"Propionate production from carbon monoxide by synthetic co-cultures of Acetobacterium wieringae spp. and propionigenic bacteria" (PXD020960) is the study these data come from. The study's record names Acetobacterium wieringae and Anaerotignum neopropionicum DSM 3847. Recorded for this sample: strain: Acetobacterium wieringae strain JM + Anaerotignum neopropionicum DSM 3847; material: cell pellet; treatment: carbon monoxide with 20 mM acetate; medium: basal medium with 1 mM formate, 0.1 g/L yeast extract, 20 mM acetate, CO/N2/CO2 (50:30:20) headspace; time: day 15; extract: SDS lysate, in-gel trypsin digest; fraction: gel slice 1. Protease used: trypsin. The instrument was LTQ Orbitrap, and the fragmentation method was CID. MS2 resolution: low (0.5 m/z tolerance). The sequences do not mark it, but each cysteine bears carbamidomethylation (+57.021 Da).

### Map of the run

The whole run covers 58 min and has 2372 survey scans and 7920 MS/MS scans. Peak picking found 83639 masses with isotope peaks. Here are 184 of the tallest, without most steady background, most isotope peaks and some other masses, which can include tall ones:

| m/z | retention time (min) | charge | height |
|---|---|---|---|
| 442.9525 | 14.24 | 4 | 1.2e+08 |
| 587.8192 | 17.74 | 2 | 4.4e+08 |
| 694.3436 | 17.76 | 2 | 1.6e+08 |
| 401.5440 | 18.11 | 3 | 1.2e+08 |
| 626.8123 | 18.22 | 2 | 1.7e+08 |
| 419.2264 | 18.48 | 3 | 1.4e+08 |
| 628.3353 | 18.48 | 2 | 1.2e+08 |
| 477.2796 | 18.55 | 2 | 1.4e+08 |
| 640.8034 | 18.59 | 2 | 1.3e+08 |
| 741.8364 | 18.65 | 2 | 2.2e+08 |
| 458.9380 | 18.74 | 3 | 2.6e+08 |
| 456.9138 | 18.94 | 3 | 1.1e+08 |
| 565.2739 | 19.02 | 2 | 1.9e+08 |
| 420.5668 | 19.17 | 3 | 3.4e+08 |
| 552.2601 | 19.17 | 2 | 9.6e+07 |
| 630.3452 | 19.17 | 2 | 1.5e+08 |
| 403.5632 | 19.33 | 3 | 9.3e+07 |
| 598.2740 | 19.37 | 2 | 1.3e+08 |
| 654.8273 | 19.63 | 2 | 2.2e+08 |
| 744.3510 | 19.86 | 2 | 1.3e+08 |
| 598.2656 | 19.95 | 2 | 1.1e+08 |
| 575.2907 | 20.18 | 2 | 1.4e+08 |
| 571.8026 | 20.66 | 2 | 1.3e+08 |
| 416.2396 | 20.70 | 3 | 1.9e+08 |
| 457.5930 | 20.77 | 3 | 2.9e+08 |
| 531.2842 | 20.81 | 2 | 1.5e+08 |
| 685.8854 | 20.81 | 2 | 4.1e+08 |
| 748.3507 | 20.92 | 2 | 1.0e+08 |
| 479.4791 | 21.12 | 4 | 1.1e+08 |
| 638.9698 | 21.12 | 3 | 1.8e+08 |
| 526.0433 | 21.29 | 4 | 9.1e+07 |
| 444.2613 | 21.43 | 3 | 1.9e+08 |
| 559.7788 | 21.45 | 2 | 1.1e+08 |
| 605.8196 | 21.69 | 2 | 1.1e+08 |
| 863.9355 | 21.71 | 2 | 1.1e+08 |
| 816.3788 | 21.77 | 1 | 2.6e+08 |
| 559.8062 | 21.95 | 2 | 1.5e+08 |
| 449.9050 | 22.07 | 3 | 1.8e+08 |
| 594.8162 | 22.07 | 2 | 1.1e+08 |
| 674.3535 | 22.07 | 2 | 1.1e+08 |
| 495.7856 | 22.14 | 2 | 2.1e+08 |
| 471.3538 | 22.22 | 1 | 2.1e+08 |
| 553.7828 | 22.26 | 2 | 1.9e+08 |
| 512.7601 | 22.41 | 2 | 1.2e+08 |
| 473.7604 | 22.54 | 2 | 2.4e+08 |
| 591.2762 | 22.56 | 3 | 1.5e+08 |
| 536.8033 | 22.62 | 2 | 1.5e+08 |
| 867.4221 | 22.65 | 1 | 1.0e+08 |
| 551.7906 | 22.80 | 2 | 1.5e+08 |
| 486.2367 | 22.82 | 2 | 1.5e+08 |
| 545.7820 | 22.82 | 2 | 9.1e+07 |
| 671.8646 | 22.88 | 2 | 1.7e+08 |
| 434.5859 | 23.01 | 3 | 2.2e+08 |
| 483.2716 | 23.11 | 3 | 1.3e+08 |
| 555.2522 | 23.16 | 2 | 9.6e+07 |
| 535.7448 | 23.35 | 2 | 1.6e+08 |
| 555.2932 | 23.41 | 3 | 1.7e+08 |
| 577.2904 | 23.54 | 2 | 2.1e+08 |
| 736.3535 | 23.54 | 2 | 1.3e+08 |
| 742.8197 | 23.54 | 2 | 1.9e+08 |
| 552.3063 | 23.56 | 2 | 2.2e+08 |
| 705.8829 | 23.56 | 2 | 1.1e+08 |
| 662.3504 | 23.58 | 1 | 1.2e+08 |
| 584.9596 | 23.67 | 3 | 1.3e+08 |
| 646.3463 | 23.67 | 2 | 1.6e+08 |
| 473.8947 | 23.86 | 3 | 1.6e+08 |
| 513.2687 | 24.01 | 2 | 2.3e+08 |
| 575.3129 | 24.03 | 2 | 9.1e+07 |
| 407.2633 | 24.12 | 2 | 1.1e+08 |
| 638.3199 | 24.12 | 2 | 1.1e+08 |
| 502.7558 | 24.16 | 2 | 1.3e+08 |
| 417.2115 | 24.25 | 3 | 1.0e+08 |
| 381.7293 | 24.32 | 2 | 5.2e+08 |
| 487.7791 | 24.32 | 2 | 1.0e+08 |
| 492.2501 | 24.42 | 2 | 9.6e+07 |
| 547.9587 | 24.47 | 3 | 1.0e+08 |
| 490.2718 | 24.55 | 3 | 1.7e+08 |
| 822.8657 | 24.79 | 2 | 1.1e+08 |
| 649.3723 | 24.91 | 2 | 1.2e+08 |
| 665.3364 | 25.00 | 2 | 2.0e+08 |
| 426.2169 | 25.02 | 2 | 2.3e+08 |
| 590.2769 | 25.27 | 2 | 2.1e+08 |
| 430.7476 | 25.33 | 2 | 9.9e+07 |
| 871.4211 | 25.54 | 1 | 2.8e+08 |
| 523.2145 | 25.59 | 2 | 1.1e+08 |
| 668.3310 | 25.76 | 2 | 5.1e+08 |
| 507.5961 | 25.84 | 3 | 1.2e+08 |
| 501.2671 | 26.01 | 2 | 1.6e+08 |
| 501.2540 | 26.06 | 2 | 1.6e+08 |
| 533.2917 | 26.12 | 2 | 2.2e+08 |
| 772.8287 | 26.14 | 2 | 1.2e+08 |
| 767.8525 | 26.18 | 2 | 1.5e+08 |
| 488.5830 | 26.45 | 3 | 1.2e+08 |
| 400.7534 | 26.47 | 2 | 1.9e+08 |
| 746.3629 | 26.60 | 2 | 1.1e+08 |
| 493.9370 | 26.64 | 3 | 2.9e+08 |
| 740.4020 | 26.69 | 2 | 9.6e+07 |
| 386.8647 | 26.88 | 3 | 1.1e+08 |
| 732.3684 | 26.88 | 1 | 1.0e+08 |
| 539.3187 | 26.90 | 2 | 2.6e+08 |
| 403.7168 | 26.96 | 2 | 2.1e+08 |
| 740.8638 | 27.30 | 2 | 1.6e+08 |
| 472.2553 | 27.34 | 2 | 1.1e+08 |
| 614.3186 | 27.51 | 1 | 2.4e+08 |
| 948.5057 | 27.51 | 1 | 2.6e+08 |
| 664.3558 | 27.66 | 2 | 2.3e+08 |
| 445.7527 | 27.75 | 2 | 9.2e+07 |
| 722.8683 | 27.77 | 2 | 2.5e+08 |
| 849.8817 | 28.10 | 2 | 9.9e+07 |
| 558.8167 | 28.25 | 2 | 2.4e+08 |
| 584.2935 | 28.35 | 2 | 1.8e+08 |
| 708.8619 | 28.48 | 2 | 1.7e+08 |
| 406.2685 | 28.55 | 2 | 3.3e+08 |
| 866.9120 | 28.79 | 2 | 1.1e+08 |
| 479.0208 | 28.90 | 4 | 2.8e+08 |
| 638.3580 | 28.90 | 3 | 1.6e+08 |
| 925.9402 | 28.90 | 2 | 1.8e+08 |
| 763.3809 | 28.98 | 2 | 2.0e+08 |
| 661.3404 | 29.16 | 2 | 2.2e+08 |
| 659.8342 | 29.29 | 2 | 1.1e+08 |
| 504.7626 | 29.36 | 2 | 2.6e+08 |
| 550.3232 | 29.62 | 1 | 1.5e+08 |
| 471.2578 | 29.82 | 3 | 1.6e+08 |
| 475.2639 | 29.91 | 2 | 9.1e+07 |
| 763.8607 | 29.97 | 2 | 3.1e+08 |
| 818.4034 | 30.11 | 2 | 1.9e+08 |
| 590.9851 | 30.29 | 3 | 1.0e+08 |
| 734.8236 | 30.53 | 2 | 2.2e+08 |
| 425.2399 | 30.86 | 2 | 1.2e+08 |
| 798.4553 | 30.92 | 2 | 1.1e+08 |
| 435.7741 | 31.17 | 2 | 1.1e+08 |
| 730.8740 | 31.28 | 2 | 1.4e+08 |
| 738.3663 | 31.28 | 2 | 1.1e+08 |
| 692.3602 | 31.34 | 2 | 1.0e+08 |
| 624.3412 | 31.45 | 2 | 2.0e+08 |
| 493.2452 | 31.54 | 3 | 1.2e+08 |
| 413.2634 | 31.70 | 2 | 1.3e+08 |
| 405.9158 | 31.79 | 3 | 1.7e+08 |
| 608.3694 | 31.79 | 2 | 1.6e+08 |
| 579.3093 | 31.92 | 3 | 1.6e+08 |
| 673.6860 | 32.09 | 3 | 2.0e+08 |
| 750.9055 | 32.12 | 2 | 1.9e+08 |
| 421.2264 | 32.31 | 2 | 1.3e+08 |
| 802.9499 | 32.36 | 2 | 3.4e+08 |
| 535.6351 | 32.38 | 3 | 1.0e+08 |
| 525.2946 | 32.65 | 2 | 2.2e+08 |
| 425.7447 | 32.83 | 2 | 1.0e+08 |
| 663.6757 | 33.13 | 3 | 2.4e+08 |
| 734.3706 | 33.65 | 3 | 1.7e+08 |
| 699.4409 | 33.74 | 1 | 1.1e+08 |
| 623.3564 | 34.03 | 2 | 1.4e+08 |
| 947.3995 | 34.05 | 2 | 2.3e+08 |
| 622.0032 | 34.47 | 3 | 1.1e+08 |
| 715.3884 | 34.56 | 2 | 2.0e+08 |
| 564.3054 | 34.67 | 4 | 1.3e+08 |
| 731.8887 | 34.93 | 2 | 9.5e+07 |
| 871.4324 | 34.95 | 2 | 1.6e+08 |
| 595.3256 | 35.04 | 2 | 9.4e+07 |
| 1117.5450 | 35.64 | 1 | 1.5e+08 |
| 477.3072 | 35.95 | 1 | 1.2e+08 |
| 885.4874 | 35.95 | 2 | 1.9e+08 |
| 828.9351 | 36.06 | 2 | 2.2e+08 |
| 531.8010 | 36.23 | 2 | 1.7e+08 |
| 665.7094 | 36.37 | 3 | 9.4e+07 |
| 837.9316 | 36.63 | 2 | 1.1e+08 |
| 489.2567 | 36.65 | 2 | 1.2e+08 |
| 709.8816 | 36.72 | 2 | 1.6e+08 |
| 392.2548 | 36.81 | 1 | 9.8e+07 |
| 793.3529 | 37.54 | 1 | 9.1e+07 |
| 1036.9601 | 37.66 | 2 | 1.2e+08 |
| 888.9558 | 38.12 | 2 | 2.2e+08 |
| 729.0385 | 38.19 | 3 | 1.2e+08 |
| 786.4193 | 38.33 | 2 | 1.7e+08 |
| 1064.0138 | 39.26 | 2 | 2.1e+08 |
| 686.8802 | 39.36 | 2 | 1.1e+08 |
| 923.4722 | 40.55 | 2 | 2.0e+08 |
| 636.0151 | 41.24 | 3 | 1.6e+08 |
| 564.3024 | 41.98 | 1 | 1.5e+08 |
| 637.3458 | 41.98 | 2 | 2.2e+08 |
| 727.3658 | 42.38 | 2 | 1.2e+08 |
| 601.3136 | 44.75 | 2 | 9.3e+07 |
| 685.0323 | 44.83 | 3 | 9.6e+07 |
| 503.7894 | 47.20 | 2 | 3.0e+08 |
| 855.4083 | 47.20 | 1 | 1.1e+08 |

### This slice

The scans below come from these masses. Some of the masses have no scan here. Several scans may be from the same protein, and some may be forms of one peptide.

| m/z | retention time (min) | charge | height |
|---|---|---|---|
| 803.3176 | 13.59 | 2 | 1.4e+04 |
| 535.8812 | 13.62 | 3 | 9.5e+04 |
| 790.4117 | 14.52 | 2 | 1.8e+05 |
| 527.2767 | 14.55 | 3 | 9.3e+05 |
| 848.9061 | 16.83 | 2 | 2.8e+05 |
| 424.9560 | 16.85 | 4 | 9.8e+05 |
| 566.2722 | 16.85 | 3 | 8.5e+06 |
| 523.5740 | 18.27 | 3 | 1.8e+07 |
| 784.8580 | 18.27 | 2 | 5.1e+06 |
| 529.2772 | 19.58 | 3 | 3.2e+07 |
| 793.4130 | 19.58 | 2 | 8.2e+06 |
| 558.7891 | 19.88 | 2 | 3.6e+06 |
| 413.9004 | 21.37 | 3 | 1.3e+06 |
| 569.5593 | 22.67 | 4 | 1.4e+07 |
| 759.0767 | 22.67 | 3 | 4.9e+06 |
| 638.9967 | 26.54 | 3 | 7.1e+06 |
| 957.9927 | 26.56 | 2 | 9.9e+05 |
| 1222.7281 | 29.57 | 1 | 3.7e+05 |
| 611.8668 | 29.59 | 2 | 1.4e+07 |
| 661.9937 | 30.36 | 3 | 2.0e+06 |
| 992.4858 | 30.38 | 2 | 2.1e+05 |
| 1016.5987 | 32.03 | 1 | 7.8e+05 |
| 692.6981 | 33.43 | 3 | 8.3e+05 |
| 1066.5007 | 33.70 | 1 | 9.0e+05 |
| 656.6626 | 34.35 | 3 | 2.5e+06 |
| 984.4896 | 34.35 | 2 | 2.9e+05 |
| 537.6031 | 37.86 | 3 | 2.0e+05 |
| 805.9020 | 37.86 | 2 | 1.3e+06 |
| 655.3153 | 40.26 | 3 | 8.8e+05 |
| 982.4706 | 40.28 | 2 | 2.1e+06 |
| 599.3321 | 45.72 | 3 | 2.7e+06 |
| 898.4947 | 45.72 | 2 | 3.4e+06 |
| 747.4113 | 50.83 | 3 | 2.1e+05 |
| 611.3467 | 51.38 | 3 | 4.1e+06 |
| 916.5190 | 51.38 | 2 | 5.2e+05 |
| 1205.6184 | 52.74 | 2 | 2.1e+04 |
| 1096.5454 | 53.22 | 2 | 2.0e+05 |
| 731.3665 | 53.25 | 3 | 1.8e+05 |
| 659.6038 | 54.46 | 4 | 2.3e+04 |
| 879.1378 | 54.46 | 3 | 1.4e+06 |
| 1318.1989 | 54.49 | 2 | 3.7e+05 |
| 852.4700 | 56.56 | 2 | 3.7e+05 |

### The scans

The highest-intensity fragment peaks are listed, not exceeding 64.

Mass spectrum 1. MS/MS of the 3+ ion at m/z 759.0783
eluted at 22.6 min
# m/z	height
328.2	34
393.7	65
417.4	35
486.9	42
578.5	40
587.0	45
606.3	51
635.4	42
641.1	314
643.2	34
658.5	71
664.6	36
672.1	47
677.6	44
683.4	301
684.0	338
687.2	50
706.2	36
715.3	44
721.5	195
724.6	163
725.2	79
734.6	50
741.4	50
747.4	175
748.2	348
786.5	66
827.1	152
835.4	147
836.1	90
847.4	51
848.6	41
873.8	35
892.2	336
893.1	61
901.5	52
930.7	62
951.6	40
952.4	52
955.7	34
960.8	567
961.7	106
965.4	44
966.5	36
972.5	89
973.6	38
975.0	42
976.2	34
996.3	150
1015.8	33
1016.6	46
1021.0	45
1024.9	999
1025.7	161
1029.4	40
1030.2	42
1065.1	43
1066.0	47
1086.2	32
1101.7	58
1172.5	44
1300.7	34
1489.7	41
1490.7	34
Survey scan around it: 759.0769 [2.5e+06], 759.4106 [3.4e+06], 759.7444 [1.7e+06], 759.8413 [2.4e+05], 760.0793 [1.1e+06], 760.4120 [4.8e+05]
First choice: NIGAHLQIQQAEADKQIAQAK [almost certain, 99%]
From: Flotillin-like protein FloA (floA, A0A136WB71, Anaerotignum neopropionicum)
Fragment ions: 417.4 = y4, 486.9 = y9^2+, 587.0 = y11^2+, 606.3 = b6, 641.1 = y17^3+, 658.5 = y6, 683.4 = y19^3+, 721.5 = y20^3+, 734.6 = b7, 786.5 = y7, 835.4 = y15^2+, 847.4 = b8, 892.2 = y16^2+, 901.5 = y8, 960.8 = y17^2+, 972.5 = y9, 973.6 = y9 13C, 996.3 = y18^2+, 1024.9 = y19^2+, 1065.1 = b20^2+, 1101.7 = y10, 1172.5 = y11, 1300.7 = y12, 1489.7 = b14, 1490.7 = b14 13C

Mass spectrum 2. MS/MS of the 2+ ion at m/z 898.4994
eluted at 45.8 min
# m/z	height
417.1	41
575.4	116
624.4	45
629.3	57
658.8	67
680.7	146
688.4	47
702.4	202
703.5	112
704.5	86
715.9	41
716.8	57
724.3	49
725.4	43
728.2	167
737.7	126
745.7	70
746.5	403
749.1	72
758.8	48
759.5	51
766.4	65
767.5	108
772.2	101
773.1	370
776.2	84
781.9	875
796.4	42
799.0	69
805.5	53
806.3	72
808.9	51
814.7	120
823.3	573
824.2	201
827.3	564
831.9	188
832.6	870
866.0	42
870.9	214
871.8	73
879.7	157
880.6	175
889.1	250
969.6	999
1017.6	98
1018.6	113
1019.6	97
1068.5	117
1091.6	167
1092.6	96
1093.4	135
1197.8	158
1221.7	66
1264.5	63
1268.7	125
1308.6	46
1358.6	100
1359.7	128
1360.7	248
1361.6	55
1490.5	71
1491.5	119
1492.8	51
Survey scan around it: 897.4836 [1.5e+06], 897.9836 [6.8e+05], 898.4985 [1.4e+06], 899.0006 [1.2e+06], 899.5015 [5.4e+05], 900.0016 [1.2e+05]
First choice: VVEAEAEVPLALSEALR [almost certain, 99%]
From: Flotillin-like protein FloA (floA, A0A136WB71, Anaerotignum neopropionicum)
Fragment ions: 575.4 = y5, 688.4 = y6, 728.2 = b7, 759.5 = y7, 827.3 = b8, 969.6 = y9, 1068.5 = y10, 1197.8 = y11, 1221.7 = b12, 1268.7 = y12, 1308.6 = b13

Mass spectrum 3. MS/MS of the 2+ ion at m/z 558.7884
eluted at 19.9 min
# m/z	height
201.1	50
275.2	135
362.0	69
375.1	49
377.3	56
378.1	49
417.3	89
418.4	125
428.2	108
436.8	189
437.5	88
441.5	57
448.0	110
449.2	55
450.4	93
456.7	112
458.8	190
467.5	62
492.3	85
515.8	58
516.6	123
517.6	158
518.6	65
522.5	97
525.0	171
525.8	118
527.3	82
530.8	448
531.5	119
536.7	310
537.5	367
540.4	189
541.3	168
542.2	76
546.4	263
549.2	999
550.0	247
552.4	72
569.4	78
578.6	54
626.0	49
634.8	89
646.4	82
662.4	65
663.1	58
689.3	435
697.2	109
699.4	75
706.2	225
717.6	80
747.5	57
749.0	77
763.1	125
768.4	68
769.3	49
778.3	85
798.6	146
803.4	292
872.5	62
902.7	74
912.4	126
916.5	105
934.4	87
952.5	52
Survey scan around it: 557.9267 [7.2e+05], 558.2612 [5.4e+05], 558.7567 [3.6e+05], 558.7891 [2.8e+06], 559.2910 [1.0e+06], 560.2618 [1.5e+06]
First choice: AEINPTLCAK [more likely than not, 75%]
From: ATP-binding protein (LNN31_14700, A0ABY6HEQ4, Acetobacterium wieringae), if the peptide is right
Fragment ions: 428.2 = b4, 458.8 = y8^2+, 689.3 = y6, 803.4 = y7, 916.5 = y8, 952.5 = b9-18

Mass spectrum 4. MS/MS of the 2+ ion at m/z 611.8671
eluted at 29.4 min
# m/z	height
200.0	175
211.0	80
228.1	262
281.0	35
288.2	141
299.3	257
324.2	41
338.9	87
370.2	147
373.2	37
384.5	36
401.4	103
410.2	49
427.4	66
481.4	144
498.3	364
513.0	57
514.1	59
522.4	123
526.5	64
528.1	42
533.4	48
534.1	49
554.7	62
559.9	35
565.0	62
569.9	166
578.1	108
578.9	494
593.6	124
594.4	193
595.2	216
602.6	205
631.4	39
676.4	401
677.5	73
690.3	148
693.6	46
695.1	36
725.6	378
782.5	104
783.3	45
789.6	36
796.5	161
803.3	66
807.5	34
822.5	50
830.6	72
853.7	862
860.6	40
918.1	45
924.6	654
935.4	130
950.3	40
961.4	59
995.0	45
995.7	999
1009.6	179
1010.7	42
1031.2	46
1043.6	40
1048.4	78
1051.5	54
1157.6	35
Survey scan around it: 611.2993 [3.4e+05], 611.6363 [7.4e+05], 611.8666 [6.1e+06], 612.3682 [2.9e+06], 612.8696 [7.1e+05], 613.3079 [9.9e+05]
First choice: NIAAGANPIILR [almost certain, 99%]
From: Chaperonin GroEL (groL, A0A136WF42, Anaerotignum neopropionicum)
Fragment ions: 200.0 = a2, 211.0 = b2-17, 228.1 = b2, 288.2 = y2, 299.3 = b3, 370.2 = b4, 401.4 = y3, 410.2 = b5-17, 481.4 = b6-17, 498.3 = b6, 593.6 = y5-18, 594.4 = b7-18 or y5-17, 595.2 = b7-17, 602.6 = precursor-18^2+, 725.6 = y6, 796.5 = y7, 822.5 = b9, 853.7 = y8, 924.6 = y9, 935.4 = b10, 995.7 = y10

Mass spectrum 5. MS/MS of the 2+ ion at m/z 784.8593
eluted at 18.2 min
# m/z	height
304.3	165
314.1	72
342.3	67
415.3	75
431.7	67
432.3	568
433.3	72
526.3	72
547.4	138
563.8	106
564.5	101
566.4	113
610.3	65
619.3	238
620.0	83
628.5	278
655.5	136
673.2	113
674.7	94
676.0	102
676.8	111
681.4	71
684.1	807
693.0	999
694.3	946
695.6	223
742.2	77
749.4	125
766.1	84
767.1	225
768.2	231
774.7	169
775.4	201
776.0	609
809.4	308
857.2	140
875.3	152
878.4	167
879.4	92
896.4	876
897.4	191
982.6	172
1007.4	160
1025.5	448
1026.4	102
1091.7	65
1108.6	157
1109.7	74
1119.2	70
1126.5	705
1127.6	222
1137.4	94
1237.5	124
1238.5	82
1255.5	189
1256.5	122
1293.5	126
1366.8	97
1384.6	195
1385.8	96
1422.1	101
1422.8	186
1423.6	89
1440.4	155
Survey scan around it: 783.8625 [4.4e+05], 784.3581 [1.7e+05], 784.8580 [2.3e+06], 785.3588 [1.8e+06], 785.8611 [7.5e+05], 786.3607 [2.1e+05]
First choice: AIEETESDFDREK [almost certain, 99%]
From: Chaperonin GroEL (groL, A0A136WF42, Anaerotignum neopropionicum)
Fragment ions: 314.1 = b3, 432.3 = y3, 433.3 = y3 13C, 526.3 = b5-18, 547.4 = y4, 563.8 = y9^2+, 628.5 = y10^2+, 673.2 = b6, 693.0 = y11^2+, 694.3 = y5, 742.2 = b7-18, 749.4 = y12^2+, 776.0 = precursor-18^2+, 809.4 = y6, 875.3 = b8, 878.4 = y7-18, 896.4 = y7, 897.4 = y7 13C, 1007.4 = y8-18, 1025.5 = y8, 1026.4 = y8 13C, 1126.5 = y9, 1127.6 = y9 13C, 1137.4 = b10, 1237.5 = y10-18, 1255.5 = y10, 1256.5 = y10 13C, 1293.5 = b11, 1384.6 = y11

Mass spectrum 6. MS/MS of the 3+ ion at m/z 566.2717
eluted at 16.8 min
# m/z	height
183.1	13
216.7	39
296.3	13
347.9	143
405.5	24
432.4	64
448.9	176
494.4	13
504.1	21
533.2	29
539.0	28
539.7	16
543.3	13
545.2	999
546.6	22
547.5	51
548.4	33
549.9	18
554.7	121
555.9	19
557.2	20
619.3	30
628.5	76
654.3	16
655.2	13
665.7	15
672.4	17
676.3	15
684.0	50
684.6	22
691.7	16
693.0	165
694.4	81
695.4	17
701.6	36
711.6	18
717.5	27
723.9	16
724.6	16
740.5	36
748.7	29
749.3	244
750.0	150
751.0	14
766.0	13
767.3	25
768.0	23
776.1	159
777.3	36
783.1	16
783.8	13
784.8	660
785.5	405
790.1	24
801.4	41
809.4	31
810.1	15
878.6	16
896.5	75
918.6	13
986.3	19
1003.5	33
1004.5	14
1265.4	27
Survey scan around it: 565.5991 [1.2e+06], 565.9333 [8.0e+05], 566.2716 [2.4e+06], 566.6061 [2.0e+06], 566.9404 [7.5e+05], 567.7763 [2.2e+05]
Against scan 5, the neutral mass is about 128.09 Da heavier. The peaks in common include scan 5's y3, y4, y5, y6, y7, y10^2+, y11^2+ and y12^2+. Shifted by that mass: that scan's b6 to 801.4 (b7 here), b8 to 1003.5 (b9 here).
First choice: KAIEETESDFDREK [almost certain, 99%]
From: Chaperonin GroEL (groL, A0A136WF42, Anaerotignum neopropionicum)
Fragment ions: 216.7 = y3^2+, 347.9 = y5^2+, 405.5 = y6^2+, 432.4 = y3, 448.9 = y7^2+, 547.5 = y4, 554.7 = y9-18^2+, 619.3 = y10-18^2+, 628.5 = y10^2+, 684.0 = y11-18^2+, 693.0 = y11^2+, 694.4 = y5, 695.4 = y5 13C, 740.5 = y12-18^2+, 749.3 = y12^2+, 776.1 = b13^2+ or y13-18^2+, 784.8 = y13^2+, 801.4 = b7, 809.4 = y6, 896.5 = y7, 1003.5 = b9, 1004.5 = b9 13C

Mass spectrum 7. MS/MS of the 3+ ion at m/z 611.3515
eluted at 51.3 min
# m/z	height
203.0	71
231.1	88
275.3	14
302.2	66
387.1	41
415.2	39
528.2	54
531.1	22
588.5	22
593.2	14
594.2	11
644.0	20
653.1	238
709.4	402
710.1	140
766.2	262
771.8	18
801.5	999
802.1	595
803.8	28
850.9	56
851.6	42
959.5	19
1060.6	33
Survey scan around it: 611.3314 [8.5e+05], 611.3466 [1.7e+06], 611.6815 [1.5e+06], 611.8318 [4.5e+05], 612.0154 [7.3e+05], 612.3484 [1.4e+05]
First choice: MVAILEDPFILVTDKK [highly likely, 90%]
From: Chaperonin GroEL (groL, A0A136WF42, Anaerotignum neopropionicum)
Fragment ions: 203.0 = a2, 231.1 = b2, 275.3 = y2, 302.2 = b3, 415.2 = b4, 528.2 = b5, 531.1 = y9^2+, 588.5 = y10^2+, 644.0 = y11-18^2+, 653.1 = y11^2+, 709.4 = y12^2+, 766.2 = y13^2+, 801.5 = y14^2+, 850.9 = y15^2+, 1060.6 = y9

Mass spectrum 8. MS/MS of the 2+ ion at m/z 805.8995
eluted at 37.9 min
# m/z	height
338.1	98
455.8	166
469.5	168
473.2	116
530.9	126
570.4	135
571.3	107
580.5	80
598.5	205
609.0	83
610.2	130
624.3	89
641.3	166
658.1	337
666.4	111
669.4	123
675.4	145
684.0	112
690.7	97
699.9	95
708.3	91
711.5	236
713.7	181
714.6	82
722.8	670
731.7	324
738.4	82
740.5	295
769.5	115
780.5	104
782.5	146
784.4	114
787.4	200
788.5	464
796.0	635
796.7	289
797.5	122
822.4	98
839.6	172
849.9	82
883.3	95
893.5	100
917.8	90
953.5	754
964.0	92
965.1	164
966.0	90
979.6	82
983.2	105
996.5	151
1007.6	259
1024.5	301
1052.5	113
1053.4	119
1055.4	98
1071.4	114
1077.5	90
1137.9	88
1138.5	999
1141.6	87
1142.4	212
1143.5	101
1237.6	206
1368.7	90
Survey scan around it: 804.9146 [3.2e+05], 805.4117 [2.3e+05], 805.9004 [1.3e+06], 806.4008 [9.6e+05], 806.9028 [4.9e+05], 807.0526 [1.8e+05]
First choice: AGMNVNANQLESHLL [almost certain, 99%]
From: Flotillin-like protein FloA (floA, A0A136WB71, Anaerotignum neopropionicum)
Fragment ions: 469.5 = y4, 473.2 = b5, 598.5 = y5, 641.3 = b7-17, 658.1 = b7, 711.5 = y6, 822.4 = y7-17, 839.6 = y7, 883.3 = b9-17, 953.5 = y8, 996.5 = b10-17, 1007.6 = y9-17, 1024.5 = y9, 1138.5 = y10, 1142.4 = b11, 1143.5 = b11 13C, 1237.6 = y11

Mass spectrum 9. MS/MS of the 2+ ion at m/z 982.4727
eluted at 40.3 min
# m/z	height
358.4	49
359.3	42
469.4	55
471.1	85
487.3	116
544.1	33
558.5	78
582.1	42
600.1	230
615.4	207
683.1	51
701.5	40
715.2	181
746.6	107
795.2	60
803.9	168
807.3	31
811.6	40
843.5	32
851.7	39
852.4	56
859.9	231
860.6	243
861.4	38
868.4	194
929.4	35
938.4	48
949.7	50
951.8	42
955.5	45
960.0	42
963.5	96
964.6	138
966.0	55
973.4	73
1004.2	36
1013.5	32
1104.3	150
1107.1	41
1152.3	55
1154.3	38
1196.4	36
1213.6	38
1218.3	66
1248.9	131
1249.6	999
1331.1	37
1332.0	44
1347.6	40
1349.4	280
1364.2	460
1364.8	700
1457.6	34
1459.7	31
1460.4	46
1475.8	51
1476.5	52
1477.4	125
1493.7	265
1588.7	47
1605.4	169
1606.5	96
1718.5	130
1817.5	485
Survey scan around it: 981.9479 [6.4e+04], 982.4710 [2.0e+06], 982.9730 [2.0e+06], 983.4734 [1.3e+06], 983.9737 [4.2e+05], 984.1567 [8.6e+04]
First choice: DIELEDPYENMGAQLVK [almost certain, 99%]
From: Chaperonin GroEL (groL, A0A136WF42, Anaerotignum neopropionicum)
Fragment ions: 471.1 = b4, 487.3 = y4, 582.1 = b5-18, 600.1 = b5, 615.4 = y6, 715.2 = b6, 803.9 = y14^2+, 843.5 = y8-17, 860.6 = y8, 868.4 = y15^2+, 973.4 = precursor-18^2+, 1104.3 = b9, 1152.3 = y10, 1218.3 = b10, 1249.6 = y11, 1347.6 = y12-17, 1349.4 = b11, 1364.8 = y12, 1459.7 = b13-18, 1460.4 = b13-17, 1476.5 = y13-17, 1477.4 = b13, 1493.7 = y13, 1605.4 = b14, 1718.5 = b15, 1817.5 = b16

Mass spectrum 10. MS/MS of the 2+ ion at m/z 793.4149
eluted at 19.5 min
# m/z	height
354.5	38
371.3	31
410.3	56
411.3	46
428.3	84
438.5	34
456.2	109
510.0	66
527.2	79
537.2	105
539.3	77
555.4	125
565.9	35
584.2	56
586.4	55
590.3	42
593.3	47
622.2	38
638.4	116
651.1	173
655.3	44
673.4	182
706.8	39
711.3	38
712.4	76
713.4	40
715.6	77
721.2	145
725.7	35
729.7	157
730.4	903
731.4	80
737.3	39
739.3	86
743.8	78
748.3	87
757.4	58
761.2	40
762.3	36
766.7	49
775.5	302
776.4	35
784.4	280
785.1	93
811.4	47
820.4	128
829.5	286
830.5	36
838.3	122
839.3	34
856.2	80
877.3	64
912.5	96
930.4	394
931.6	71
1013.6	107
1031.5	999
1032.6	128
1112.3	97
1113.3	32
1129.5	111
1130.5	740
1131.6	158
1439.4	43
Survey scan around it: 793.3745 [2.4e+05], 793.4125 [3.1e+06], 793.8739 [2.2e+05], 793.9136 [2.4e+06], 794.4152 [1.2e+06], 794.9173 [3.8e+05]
First choice: VGEGIVTTVGSSQSHK [almost certain, 99%]
From: Flotillin-like protein FloA (floA, A0A136WB71, Anaerotignum neopropionicum)
Fragment ions: 371.3 = y3, 428.3 = a5, 456.2 = b5, 537.2 = b6-18, 555.4 = b6, 565.9 = y11^2+, 586.4 = y5, 638.4 = b7-18, 651.1 = y13^2+, 655.3 = y6-18, 673.4 = y6, 712.4 = y7-18, 713.4 = y7-18 13C, 715.6 = y14^2+, 730.4 = y7, 731.4 = y7 13C, 743.8 = y15^2+, 757.4 = b8, 784.4 = precursor-18^2+, 811.4 = y8-18, 829.5 = y8, 830.5 = y8 13C, 912.5 = y9-18, 930.4 = y9, 931.6 = y9 13C, 1031.5 = y10, 1032.6 = y10 13C, 1130.5 = y11, 1131.6 = y11 13C

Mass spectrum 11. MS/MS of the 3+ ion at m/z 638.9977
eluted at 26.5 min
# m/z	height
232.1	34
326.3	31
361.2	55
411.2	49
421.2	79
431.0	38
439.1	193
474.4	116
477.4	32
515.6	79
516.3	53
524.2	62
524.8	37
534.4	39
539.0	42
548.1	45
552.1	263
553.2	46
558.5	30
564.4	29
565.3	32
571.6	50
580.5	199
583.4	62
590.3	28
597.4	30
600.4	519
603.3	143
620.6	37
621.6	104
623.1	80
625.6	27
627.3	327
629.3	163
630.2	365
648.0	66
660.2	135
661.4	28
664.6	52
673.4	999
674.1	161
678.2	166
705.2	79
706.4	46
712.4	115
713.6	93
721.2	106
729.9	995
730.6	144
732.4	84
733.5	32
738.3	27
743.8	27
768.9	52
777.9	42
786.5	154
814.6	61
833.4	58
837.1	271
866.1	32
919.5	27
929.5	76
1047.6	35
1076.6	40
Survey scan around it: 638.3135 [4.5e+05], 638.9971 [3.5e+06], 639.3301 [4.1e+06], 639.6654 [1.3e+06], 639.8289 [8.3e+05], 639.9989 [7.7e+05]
First choice: ELTIIADGAGNKEEIEGR [almost certain, 99%]
From: Chaperonin GroEL (groL, A0A136WF42, Anaerotignum neopropionicum)
Fragment ions: 232.1 = y2, 361.2 = y3, 474.4 = y4, 516.3 = y9^2+, 552.1 = y10^2+, 580.5 = y11^2+, 603.3 = y5, 629.3 = y12-17^2+ or y12-18^2+, 673.4 = y13^2+, 712.4 = b14-18^2+, 721.2 = b14^2+ or y14-18^2+, 729.9 = y14^2+, 732.4 = y6, 733.5 = y6 13C, 786.5 = y15^2+, 837.1 = y16^2+

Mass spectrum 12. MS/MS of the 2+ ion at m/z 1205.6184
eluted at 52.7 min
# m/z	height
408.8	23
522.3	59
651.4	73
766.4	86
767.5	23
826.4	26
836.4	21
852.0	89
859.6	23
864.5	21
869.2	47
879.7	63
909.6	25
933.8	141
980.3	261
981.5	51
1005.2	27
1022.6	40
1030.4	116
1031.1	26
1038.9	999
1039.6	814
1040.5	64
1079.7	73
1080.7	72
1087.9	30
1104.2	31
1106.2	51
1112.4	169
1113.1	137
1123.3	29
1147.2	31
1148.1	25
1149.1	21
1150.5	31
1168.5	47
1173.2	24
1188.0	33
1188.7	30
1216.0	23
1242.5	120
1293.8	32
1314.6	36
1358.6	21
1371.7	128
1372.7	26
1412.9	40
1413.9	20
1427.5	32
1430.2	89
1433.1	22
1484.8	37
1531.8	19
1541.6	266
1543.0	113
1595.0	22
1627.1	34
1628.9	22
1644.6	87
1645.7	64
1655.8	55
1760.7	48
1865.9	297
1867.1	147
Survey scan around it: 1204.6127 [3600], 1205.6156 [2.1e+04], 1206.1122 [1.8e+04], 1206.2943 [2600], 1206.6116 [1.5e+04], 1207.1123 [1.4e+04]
First choice: no reliable match

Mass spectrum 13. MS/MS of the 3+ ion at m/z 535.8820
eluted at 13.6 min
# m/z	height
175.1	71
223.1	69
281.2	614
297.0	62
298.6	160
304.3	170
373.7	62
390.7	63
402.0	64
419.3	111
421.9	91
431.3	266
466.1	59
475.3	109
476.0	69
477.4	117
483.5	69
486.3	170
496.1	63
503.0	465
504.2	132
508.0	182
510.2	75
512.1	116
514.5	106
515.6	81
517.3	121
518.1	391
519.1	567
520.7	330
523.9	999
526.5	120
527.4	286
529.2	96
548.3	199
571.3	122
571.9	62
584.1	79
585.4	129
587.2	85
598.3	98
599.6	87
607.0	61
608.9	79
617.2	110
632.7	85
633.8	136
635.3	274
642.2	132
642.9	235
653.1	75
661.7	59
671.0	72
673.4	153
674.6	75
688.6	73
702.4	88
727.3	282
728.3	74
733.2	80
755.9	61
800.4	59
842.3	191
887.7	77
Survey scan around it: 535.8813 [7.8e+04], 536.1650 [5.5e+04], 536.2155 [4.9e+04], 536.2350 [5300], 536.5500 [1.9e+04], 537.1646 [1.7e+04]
First choice: RYYDEDESEDER [almost certain, 99%]
From: GTPase Der (der, A0A1F2PG72, Acetobacterium wieringae)
Fragment ions: 175.1 = y1, 304.3 = y2, 373.7 = y6-18^2+, 419.3 = y3, 421.9 = b6^2+, 477.4 = b7-18^2+, 486.3 = b7^2+, 520.7 = b8-18^2+, 548.3 = y4, 585.4 = b9-18^2+, 598.3 = b4, 635.3 = y5, 642.9 = b10-18^2+, 727.3 = b5, 728.3 = b5 13C, 842.3 = b6

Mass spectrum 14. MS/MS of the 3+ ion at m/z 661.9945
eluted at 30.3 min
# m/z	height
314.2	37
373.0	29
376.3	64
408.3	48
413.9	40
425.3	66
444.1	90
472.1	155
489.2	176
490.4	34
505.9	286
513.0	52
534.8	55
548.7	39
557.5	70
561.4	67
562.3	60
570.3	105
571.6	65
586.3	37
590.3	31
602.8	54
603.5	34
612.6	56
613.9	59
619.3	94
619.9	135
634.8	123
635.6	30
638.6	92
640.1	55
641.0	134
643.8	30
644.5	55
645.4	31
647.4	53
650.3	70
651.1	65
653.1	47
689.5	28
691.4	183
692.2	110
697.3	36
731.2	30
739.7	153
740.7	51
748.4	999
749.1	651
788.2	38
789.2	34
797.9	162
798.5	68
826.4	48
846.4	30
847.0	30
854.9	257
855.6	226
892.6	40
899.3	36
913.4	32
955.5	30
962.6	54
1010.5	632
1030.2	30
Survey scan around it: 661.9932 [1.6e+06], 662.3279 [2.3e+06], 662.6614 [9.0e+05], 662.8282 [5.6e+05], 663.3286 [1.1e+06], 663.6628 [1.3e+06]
First choice: AGM[Oxidation]NVNANQLESHLLSGGR [almost certain, 99%]
From: Flotillin-like protein FloA (floA, A0A136WB71, Anaerotignum neopropionicum)
Fragment ions: 376.3 = y4, 472.1 = b5-17 or y5-17, 489.2 = y5 or b5, 534.8 = y10^2+, 586.3 = b6-17, 619.3 = y17^3+, 638.6 = y18^3+, 691.4 = y13^2+, 748.4 = y14^2+ or b14^2+, 788.2 = b8, 797.9 = y15^2+, 826.4 = y8, 854.9 = y16^2+, 955.5 = y9

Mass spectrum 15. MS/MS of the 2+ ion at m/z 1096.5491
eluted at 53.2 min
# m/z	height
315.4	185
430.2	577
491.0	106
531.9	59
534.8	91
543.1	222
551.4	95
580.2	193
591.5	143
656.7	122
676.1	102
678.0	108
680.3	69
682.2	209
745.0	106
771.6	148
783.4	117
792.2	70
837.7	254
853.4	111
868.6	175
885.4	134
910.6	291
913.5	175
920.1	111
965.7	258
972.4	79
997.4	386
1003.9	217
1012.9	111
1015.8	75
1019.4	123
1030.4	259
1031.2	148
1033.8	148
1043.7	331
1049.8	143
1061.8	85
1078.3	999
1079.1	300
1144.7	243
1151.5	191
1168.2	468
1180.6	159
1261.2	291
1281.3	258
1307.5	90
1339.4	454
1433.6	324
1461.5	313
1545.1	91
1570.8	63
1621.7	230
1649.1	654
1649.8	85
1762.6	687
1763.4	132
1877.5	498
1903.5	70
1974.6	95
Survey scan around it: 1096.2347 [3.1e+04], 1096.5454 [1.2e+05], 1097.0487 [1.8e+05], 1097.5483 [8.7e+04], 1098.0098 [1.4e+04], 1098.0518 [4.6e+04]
First choice: NALTEEYVEMVEAGILDPAK [almost certain, 99%]
From: Chaperonin GroEL (groL, A0A136WF42, Anaerotignum neopropionicum)
Fragment ions: 430.2 = y4, 543.1 = y5, 913.5 = y9, 920.1 = b8, 1003.9 = y18^2+, 1030.4 = y19-18^2+, 1180.6 = b10, 1461.5 = b13-18, 1621.7 = a15, 1649.8 = b15, 1762.6 = b16, 1763.4 = b16 13C, 1877.5 = b17, 1974.6 = b18

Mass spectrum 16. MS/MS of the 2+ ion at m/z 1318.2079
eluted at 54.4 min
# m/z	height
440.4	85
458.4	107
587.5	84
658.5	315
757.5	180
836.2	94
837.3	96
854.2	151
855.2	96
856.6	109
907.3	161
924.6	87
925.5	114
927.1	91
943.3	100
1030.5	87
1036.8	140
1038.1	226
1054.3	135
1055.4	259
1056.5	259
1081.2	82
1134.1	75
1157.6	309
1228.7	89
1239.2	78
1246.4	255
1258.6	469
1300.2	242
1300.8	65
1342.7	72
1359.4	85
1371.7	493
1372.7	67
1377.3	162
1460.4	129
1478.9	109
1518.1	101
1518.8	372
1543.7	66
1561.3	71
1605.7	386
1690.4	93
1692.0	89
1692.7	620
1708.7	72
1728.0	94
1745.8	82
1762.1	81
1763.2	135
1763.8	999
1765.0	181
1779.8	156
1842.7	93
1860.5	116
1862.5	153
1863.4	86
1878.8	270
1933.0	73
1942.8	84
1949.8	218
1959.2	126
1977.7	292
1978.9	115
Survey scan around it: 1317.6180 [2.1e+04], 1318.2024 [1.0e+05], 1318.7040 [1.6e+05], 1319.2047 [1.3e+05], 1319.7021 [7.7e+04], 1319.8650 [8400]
First choice: SALQNATSVASSFLTTEAVVAELPTK [highly likely, 90%]
From: Chaperonin GroEL (groL, A0A136WF42, Anaerotignum neopropionicum)
Fragment ions: 458.4 = y4, 587.5 = y5, 658.5 = y6, 757.5 = y7, 854.2 = b9-18, 856.6 = y8, 925.5 = b10-18, 943.3 = b10, 1030.5 = b11, 1157.6 = y11, 1239.2 = y24^2+, 1246.4 = b13-18, 1258.6 = y12, 1359.4 = b14-18, 1371.7 = y13, 1372.7 = y13 13C, 1518.8 = y14, 1605.7 = y15, 1692.7 = y16, 1708.7 = b17, 1745.8 = y17-18, 1763.8 = y17, 1765.0 = y17 13C, 1779.8 = b18, 1878.8 = b19, 1933.0 = y19-17, 1949.8 = y19, 1977.7 = b20

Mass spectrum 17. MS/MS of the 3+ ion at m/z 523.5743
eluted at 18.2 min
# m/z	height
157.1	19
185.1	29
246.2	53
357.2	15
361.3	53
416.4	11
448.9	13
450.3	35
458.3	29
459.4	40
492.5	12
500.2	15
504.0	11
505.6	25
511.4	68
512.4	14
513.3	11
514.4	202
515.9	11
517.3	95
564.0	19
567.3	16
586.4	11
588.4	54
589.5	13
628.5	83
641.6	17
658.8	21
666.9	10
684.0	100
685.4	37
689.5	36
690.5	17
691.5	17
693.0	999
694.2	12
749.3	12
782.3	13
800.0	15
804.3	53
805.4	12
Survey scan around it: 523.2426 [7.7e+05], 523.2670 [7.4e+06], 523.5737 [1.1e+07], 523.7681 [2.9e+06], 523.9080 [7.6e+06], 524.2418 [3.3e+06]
First choice: AIEETESDFDREK [almost certain, 99%]
From: Chaperonin GroEL (groL, A0A136WF42, Anaerotignum neopropionicum)
Fragment ions: 185.1 = b2, 628.5 = y10^2+, 684.0 = y11-18^2+, 693.0 = y11^2+

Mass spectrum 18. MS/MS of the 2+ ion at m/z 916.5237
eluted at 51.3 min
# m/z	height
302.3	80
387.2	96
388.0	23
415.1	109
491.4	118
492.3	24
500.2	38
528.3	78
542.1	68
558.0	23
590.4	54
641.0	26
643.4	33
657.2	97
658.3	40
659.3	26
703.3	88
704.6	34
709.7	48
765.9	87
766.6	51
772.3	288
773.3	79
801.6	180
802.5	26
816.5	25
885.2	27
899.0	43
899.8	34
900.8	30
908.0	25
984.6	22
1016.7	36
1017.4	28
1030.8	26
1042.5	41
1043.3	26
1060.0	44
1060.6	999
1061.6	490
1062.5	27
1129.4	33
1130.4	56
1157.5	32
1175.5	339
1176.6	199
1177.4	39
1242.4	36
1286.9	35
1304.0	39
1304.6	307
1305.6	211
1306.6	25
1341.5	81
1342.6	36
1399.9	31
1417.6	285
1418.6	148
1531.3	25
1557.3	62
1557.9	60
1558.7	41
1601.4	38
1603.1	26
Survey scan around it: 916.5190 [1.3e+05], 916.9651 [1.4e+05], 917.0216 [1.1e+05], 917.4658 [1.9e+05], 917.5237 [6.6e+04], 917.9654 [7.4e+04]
The same neutral mass as scan 7, at another charge and at about the same time. Shared peaks include that scan's b3, b4, b5, y9, y13^2+ and y14^2+.
First choice: MVAILEDPFILVTDKK [highly likely, 90%]
From: Chaperonin GroEL (groL, A0A136WF42, Anaerotignum neopropionicum)
Fragment ions: 302.3 = b3, 387.2 = a4, 415.1 = b4, 491.4 = y4, 492.3 = y4 13C, 500.2 = a5, 528.3 = b5, 590.4 = y5, 657.2 = b6, 658.3 = b6 13C, 703.3 = y6, 765.9 = y13^2+, 772.3 = b7, 773.3 = b7 13C, 801.6 = y14^2+, 816.5 = y7, 1042.5 = y9-18, 1043.3 = y9-18 13C, 1060.6 = y9, 1061.6 = y9 13C, 1129.4 = b10, 1157.5 = y10-18, 1175.5 = y10, 1176.6 = y10 13C, 1304.6 = y11, 1305.6 = y11 13C, 1341.5 = b12, 1342.6 = b12 13C, 1417.6 = y12, 1418.6 = y12 13C, 1557.9 = b14, 1558.7 = b14 13C

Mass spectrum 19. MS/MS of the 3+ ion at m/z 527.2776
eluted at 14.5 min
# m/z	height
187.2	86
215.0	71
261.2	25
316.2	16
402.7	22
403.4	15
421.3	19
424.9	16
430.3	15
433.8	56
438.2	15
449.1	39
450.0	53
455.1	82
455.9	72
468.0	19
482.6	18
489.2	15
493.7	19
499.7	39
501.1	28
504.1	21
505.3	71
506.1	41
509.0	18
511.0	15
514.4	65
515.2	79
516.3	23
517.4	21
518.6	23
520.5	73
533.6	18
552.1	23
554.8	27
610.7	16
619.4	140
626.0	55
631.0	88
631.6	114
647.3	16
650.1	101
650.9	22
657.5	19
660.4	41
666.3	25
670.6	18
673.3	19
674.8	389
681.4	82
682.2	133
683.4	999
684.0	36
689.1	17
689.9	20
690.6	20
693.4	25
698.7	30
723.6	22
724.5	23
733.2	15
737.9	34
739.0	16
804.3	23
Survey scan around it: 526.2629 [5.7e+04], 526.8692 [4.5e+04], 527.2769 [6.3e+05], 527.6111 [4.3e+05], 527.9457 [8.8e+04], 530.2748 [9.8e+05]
First choice: TIQETTTTSIKDNK [almost certain, 98%]
From: Endonuclease MutS2 (mutS2, A0A5D0WH39, Acetobacterium wieringae)
Fragment ions: 187.2 = a2, 261.2 = y2, 455.1 = b4-17, 554.8 = y10^2+, 619.4 = y11^2+, 660.4 = b12^2+, 683.4 = y12^2+

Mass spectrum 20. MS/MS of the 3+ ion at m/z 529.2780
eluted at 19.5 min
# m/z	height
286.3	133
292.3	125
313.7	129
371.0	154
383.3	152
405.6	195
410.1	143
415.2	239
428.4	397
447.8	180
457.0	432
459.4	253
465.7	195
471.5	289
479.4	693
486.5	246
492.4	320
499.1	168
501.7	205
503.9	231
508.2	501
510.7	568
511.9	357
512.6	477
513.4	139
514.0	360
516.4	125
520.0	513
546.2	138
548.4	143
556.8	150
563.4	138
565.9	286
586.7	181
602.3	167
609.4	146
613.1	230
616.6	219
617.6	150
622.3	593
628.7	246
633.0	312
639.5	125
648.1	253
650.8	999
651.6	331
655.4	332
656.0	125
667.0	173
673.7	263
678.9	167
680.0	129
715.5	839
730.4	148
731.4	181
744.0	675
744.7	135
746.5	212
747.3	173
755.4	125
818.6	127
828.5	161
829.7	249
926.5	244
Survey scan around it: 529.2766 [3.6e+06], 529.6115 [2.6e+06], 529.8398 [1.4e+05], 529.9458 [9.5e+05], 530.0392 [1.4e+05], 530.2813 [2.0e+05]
Same neutral mass as scan 10, at another charge and at about the same time. The peaks in common include that scan's y7, y11^2+, y13^2+, y14^2+ and y15^2+.
First choice: VGEGIVTTVGSSQSHK [almost certain, 99%]
From: Flotillin-like protein FloA (floA, A0A136WB71, Anaerotignum neopropionicum)
Fragment ions: 465.7 = y9^2+, 499.1 = y4, 516.4 = y10^2+, 565.9 = y11^2+, 622.3 = y12^2+, 650.8 = y13^2+, 715.5 = y14^2+, 730.4 = y7, 744.0 = y15^2+

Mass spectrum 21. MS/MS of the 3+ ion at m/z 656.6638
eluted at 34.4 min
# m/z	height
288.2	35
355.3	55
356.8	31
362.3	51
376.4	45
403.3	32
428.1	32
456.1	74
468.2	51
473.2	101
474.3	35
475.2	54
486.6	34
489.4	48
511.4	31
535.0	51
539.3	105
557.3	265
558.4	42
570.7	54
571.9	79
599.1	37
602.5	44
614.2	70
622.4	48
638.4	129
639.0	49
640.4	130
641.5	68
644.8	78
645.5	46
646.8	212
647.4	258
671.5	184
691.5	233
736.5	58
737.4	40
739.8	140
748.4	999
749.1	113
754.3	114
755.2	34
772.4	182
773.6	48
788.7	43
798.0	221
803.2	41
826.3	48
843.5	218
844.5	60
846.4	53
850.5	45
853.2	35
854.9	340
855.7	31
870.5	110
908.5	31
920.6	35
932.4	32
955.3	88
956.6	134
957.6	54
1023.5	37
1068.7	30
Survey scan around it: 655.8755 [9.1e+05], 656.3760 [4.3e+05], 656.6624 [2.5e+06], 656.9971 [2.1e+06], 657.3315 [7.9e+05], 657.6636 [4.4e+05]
Compared with scan 14, this peptide measures about 15.99 Da lighter. Shared peaks include that scan's y9, y10^2+, y13^2+, y15^2+ and y16^2+. Moved by the same mass: scan 14's b8 to 772.4.
First choice: AGMNVNANQLESHLLSGGR [almost certain, 99%]
From: Flotillin-like protein FloA (floA, A0A136WB71, Anaerotignum neopropionicum)
Fragment ions: 473.2 = b5, 474.3 = b5 13C, 489.4 = y5, 535.0 = y10^2+, 599.1 = y11^2+, 602.5 = y6, 640.4 = b7-18, 641.5 = b7-18 13C, 691.5 = y13^2+, 748.4 = y14^2+, 754.3 = b8-18, 755.2 = b8-18 13C, 772.4 = b8, 773.6 = b8 13C, 798.0 = y15^2+, 854.9 = y16^2+, 920.6 = y17^2+, 955.3 = y9, 1068.7 = y10

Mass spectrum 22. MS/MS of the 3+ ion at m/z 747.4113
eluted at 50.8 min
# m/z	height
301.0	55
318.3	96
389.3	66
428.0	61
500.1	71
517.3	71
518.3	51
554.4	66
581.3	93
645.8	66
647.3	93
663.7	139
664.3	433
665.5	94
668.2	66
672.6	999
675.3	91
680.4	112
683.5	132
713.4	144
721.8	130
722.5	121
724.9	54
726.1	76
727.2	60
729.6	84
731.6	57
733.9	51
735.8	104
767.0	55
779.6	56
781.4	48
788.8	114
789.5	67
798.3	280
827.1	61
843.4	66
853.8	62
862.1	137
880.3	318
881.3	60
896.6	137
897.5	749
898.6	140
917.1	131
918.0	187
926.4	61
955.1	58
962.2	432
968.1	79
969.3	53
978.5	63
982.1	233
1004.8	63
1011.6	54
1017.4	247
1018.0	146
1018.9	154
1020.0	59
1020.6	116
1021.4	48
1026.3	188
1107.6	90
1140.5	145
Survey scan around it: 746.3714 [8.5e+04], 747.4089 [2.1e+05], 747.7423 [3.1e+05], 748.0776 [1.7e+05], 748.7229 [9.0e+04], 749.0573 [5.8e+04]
First choice: ISNIQELVPLLEQVM[Oxidation]QANGK [highly likely, 90%]
From: Chaperonin GroEL (groL, A0A136WF42, Anaerotignum neopropionicum)
Fragment ions: 318.3 = y3, 389.3 = y4, 517.3 = y5, 554.4 = b10^2+, 647.3 = y6-17, 664.3 = y6, 665.5 = y6 13C, 672.6 = y12^2+, 675.3 = b12^2+, 721.8 = y13^2+, 781.4 = b7-17, 788.8 = b14^2+, 798.3 = b7, 897.5 = b8, 898.6 = b8 13C, 926.4 = b16^2+, 962.2 = b17^2+, 1018.9 = b18^2+, 1020.6 = y18^2+ or y9, 1107.6 = b10

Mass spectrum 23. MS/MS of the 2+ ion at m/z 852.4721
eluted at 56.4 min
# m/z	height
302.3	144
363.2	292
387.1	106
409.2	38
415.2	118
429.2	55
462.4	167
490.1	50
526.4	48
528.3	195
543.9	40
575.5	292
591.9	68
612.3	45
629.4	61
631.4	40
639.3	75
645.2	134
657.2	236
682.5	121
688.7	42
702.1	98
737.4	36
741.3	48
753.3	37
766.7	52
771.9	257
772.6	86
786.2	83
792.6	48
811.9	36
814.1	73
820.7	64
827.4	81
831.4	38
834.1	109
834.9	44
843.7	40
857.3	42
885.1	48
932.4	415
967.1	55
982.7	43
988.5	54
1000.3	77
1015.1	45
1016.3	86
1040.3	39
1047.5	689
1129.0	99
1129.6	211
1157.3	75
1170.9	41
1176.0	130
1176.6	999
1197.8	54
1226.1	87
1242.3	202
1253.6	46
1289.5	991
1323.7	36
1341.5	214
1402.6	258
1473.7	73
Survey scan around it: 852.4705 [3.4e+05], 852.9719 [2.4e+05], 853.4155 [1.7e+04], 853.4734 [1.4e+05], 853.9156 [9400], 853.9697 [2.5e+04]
Against scan 7, the neutral mass is about 128.10 Da lighter. Shared peaks include scan 7's b3, b4 and b5. Shifted by that mass, divided by the ion's charge: scan 7's y9 to 932.4 (y8 here), y12^2+ to 645.2 (y11^2+ here), y13^2+ to 702.1 (y12^2+ here), y14^2+ to 737.4 (y13^2+ here).
First choice: MVAILEDPFILVTDK [almost certain, 99%]
From: Chaperonin GroEL (groL, A0A136WF42, Anaerotignum neopropionicum)
Fragment ions: 302.3 = b3, 363.2 = y3, 387.1 = a4, 415.2 = b4, 462.4 = y4, 528.3 = b5, 575.5 = y5, 629.4 = a6, 639.3 = b6-18, 645.2 = y11^2+, 657.2 = b6, 702.1 = y12^2+, 737.4 = y13^2+, 932.4 = y8, 988.5 = a9, 1016.3 = b9, 1047.5 = y9, 1129.6 = b10, 1176.6 = y10, 1289.5 = y11, 1323.7 = b12-18, 1341.5 = b12, 1402.6 = y12, 1473.7 = y13

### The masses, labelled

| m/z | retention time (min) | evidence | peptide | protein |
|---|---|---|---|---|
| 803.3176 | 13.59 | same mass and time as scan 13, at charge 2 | RYYDEDESEDER | der |
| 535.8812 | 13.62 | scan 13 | RYYDEDESEDER | der |
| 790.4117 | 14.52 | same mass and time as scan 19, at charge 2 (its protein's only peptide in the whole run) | TIQETTTTSIKDNK | mutS2 (rests on one peptide) |
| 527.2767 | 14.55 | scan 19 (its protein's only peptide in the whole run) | TIQETTTTSIKDNK | mutS2 (rests on one peptide) |
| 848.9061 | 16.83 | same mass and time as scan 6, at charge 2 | KAIEETESDFDREK | groL |
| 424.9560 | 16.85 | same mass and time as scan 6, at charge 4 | KAIEETESDFDREK | groL |
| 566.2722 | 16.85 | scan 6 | KAIEETESDFDREK | groL |
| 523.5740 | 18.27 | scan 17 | AIEETESDFDREK | groL |
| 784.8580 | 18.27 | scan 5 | AIEETESDFDREK | groL |
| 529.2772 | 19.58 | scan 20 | VGEGIVTTVGSSQSHK | floA |
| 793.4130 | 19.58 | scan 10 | VGEGIVTTVGSSQSHK | floA |
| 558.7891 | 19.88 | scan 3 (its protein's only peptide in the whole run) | AEINPTLCAK (uncertain) | ATP-binding protein (A0ABY6HEQ4), if the peptide is right (rests on one peptide) |
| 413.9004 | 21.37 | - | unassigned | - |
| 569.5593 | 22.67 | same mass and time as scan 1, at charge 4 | NIGAHLQIQQAEADKQIAQAK | floA |
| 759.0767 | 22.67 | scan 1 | NIGAHLQIQQAEADKQIAQAK | floA |
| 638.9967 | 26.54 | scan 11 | ELTIIADGAGNKEEIEGR | groL |
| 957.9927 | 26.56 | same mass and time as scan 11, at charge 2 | ELTIIADGAGNKEEIEGR | groL |
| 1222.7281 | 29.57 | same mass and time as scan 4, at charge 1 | NIAAGANPIILR | groL |
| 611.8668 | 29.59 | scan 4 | NIAAGANPIILR | groL |
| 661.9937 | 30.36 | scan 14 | AGM[Oxidation]NVNANQLESHLLSGGR | floA |
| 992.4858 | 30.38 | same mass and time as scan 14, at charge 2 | AGM[Oxidation]NVNANQLESHLLSGGR | floA |
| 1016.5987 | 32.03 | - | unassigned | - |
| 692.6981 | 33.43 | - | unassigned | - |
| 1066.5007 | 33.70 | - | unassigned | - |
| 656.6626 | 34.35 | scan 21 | AGMNVNANQLESHLLSGGR | floA |
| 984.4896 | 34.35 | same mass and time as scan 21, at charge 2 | AGMNVNANQLESHLLSGGR | floA |
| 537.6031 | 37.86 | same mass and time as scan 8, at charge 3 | AGMNVNANQLESHLL | floA |
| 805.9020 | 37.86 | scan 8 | AGMNVNANQLESHLL | floA |
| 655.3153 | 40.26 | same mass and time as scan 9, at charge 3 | DIELEDPYENMGAQLVK | groL |
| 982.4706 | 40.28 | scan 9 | DIELEDPYENMGAQLVK | groL |
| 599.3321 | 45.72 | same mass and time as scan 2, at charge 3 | VVEAEAEVPLALSEALR | floA |
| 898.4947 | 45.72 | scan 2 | VVEAEAEVPLALSEALR | floA |
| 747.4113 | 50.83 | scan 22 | ISNIQELVPLLEQVM[Oxidation]QANGK | groL |
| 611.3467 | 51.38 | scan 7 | MVAILEDPFILVTDKK | groL |
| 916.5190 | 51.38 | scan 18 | MVAILEDPFILVTDKK | groL |
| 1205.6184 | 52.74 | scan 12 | unassigned | - |
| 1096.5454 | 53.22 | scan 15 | NALTEEYVEMVEAGILDPAK | groL |
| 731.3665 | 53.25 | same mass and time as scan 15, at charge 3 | NALTEEYVEMVEAGILDPAK | groL |
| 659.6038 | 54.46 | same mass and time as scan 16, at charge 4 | SALQNATSVASSFLTTEAVVAELPTK | groL |
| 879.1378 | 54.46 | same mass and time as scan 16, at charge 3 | SALQNATSVASSFLTTEAVVAELPTK | groL |
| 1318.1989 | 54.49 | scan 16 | SALQNATSVASSFLTTEAVVAELPTK | groL |
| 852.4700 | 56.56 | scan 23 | MVAILEDPFILVTDK | groL |

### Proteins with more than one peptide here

- Scans 1, 2, 8, 10, 14, 20 and 21: 5 peptides of Flotillin-like protein FloA (floA, A0A136WB71, Anaerotignum neopropionicum). These scans cover residues 68-86, 175-190, 229-249 and 275-291 of its 335 residues.
- Scans 4, 5, 6, 7, 9, 11, 15, 16, 17, 18, 22 and 23: 10 peptides of Chaperonin GroEL (groL, A0A136WF42, Anaerotignum neopropionicum). These scans cover residues 58-74, 105-116, 209-244, 326-343, 349-362, 478-497 and 501-526 of its 542 residues.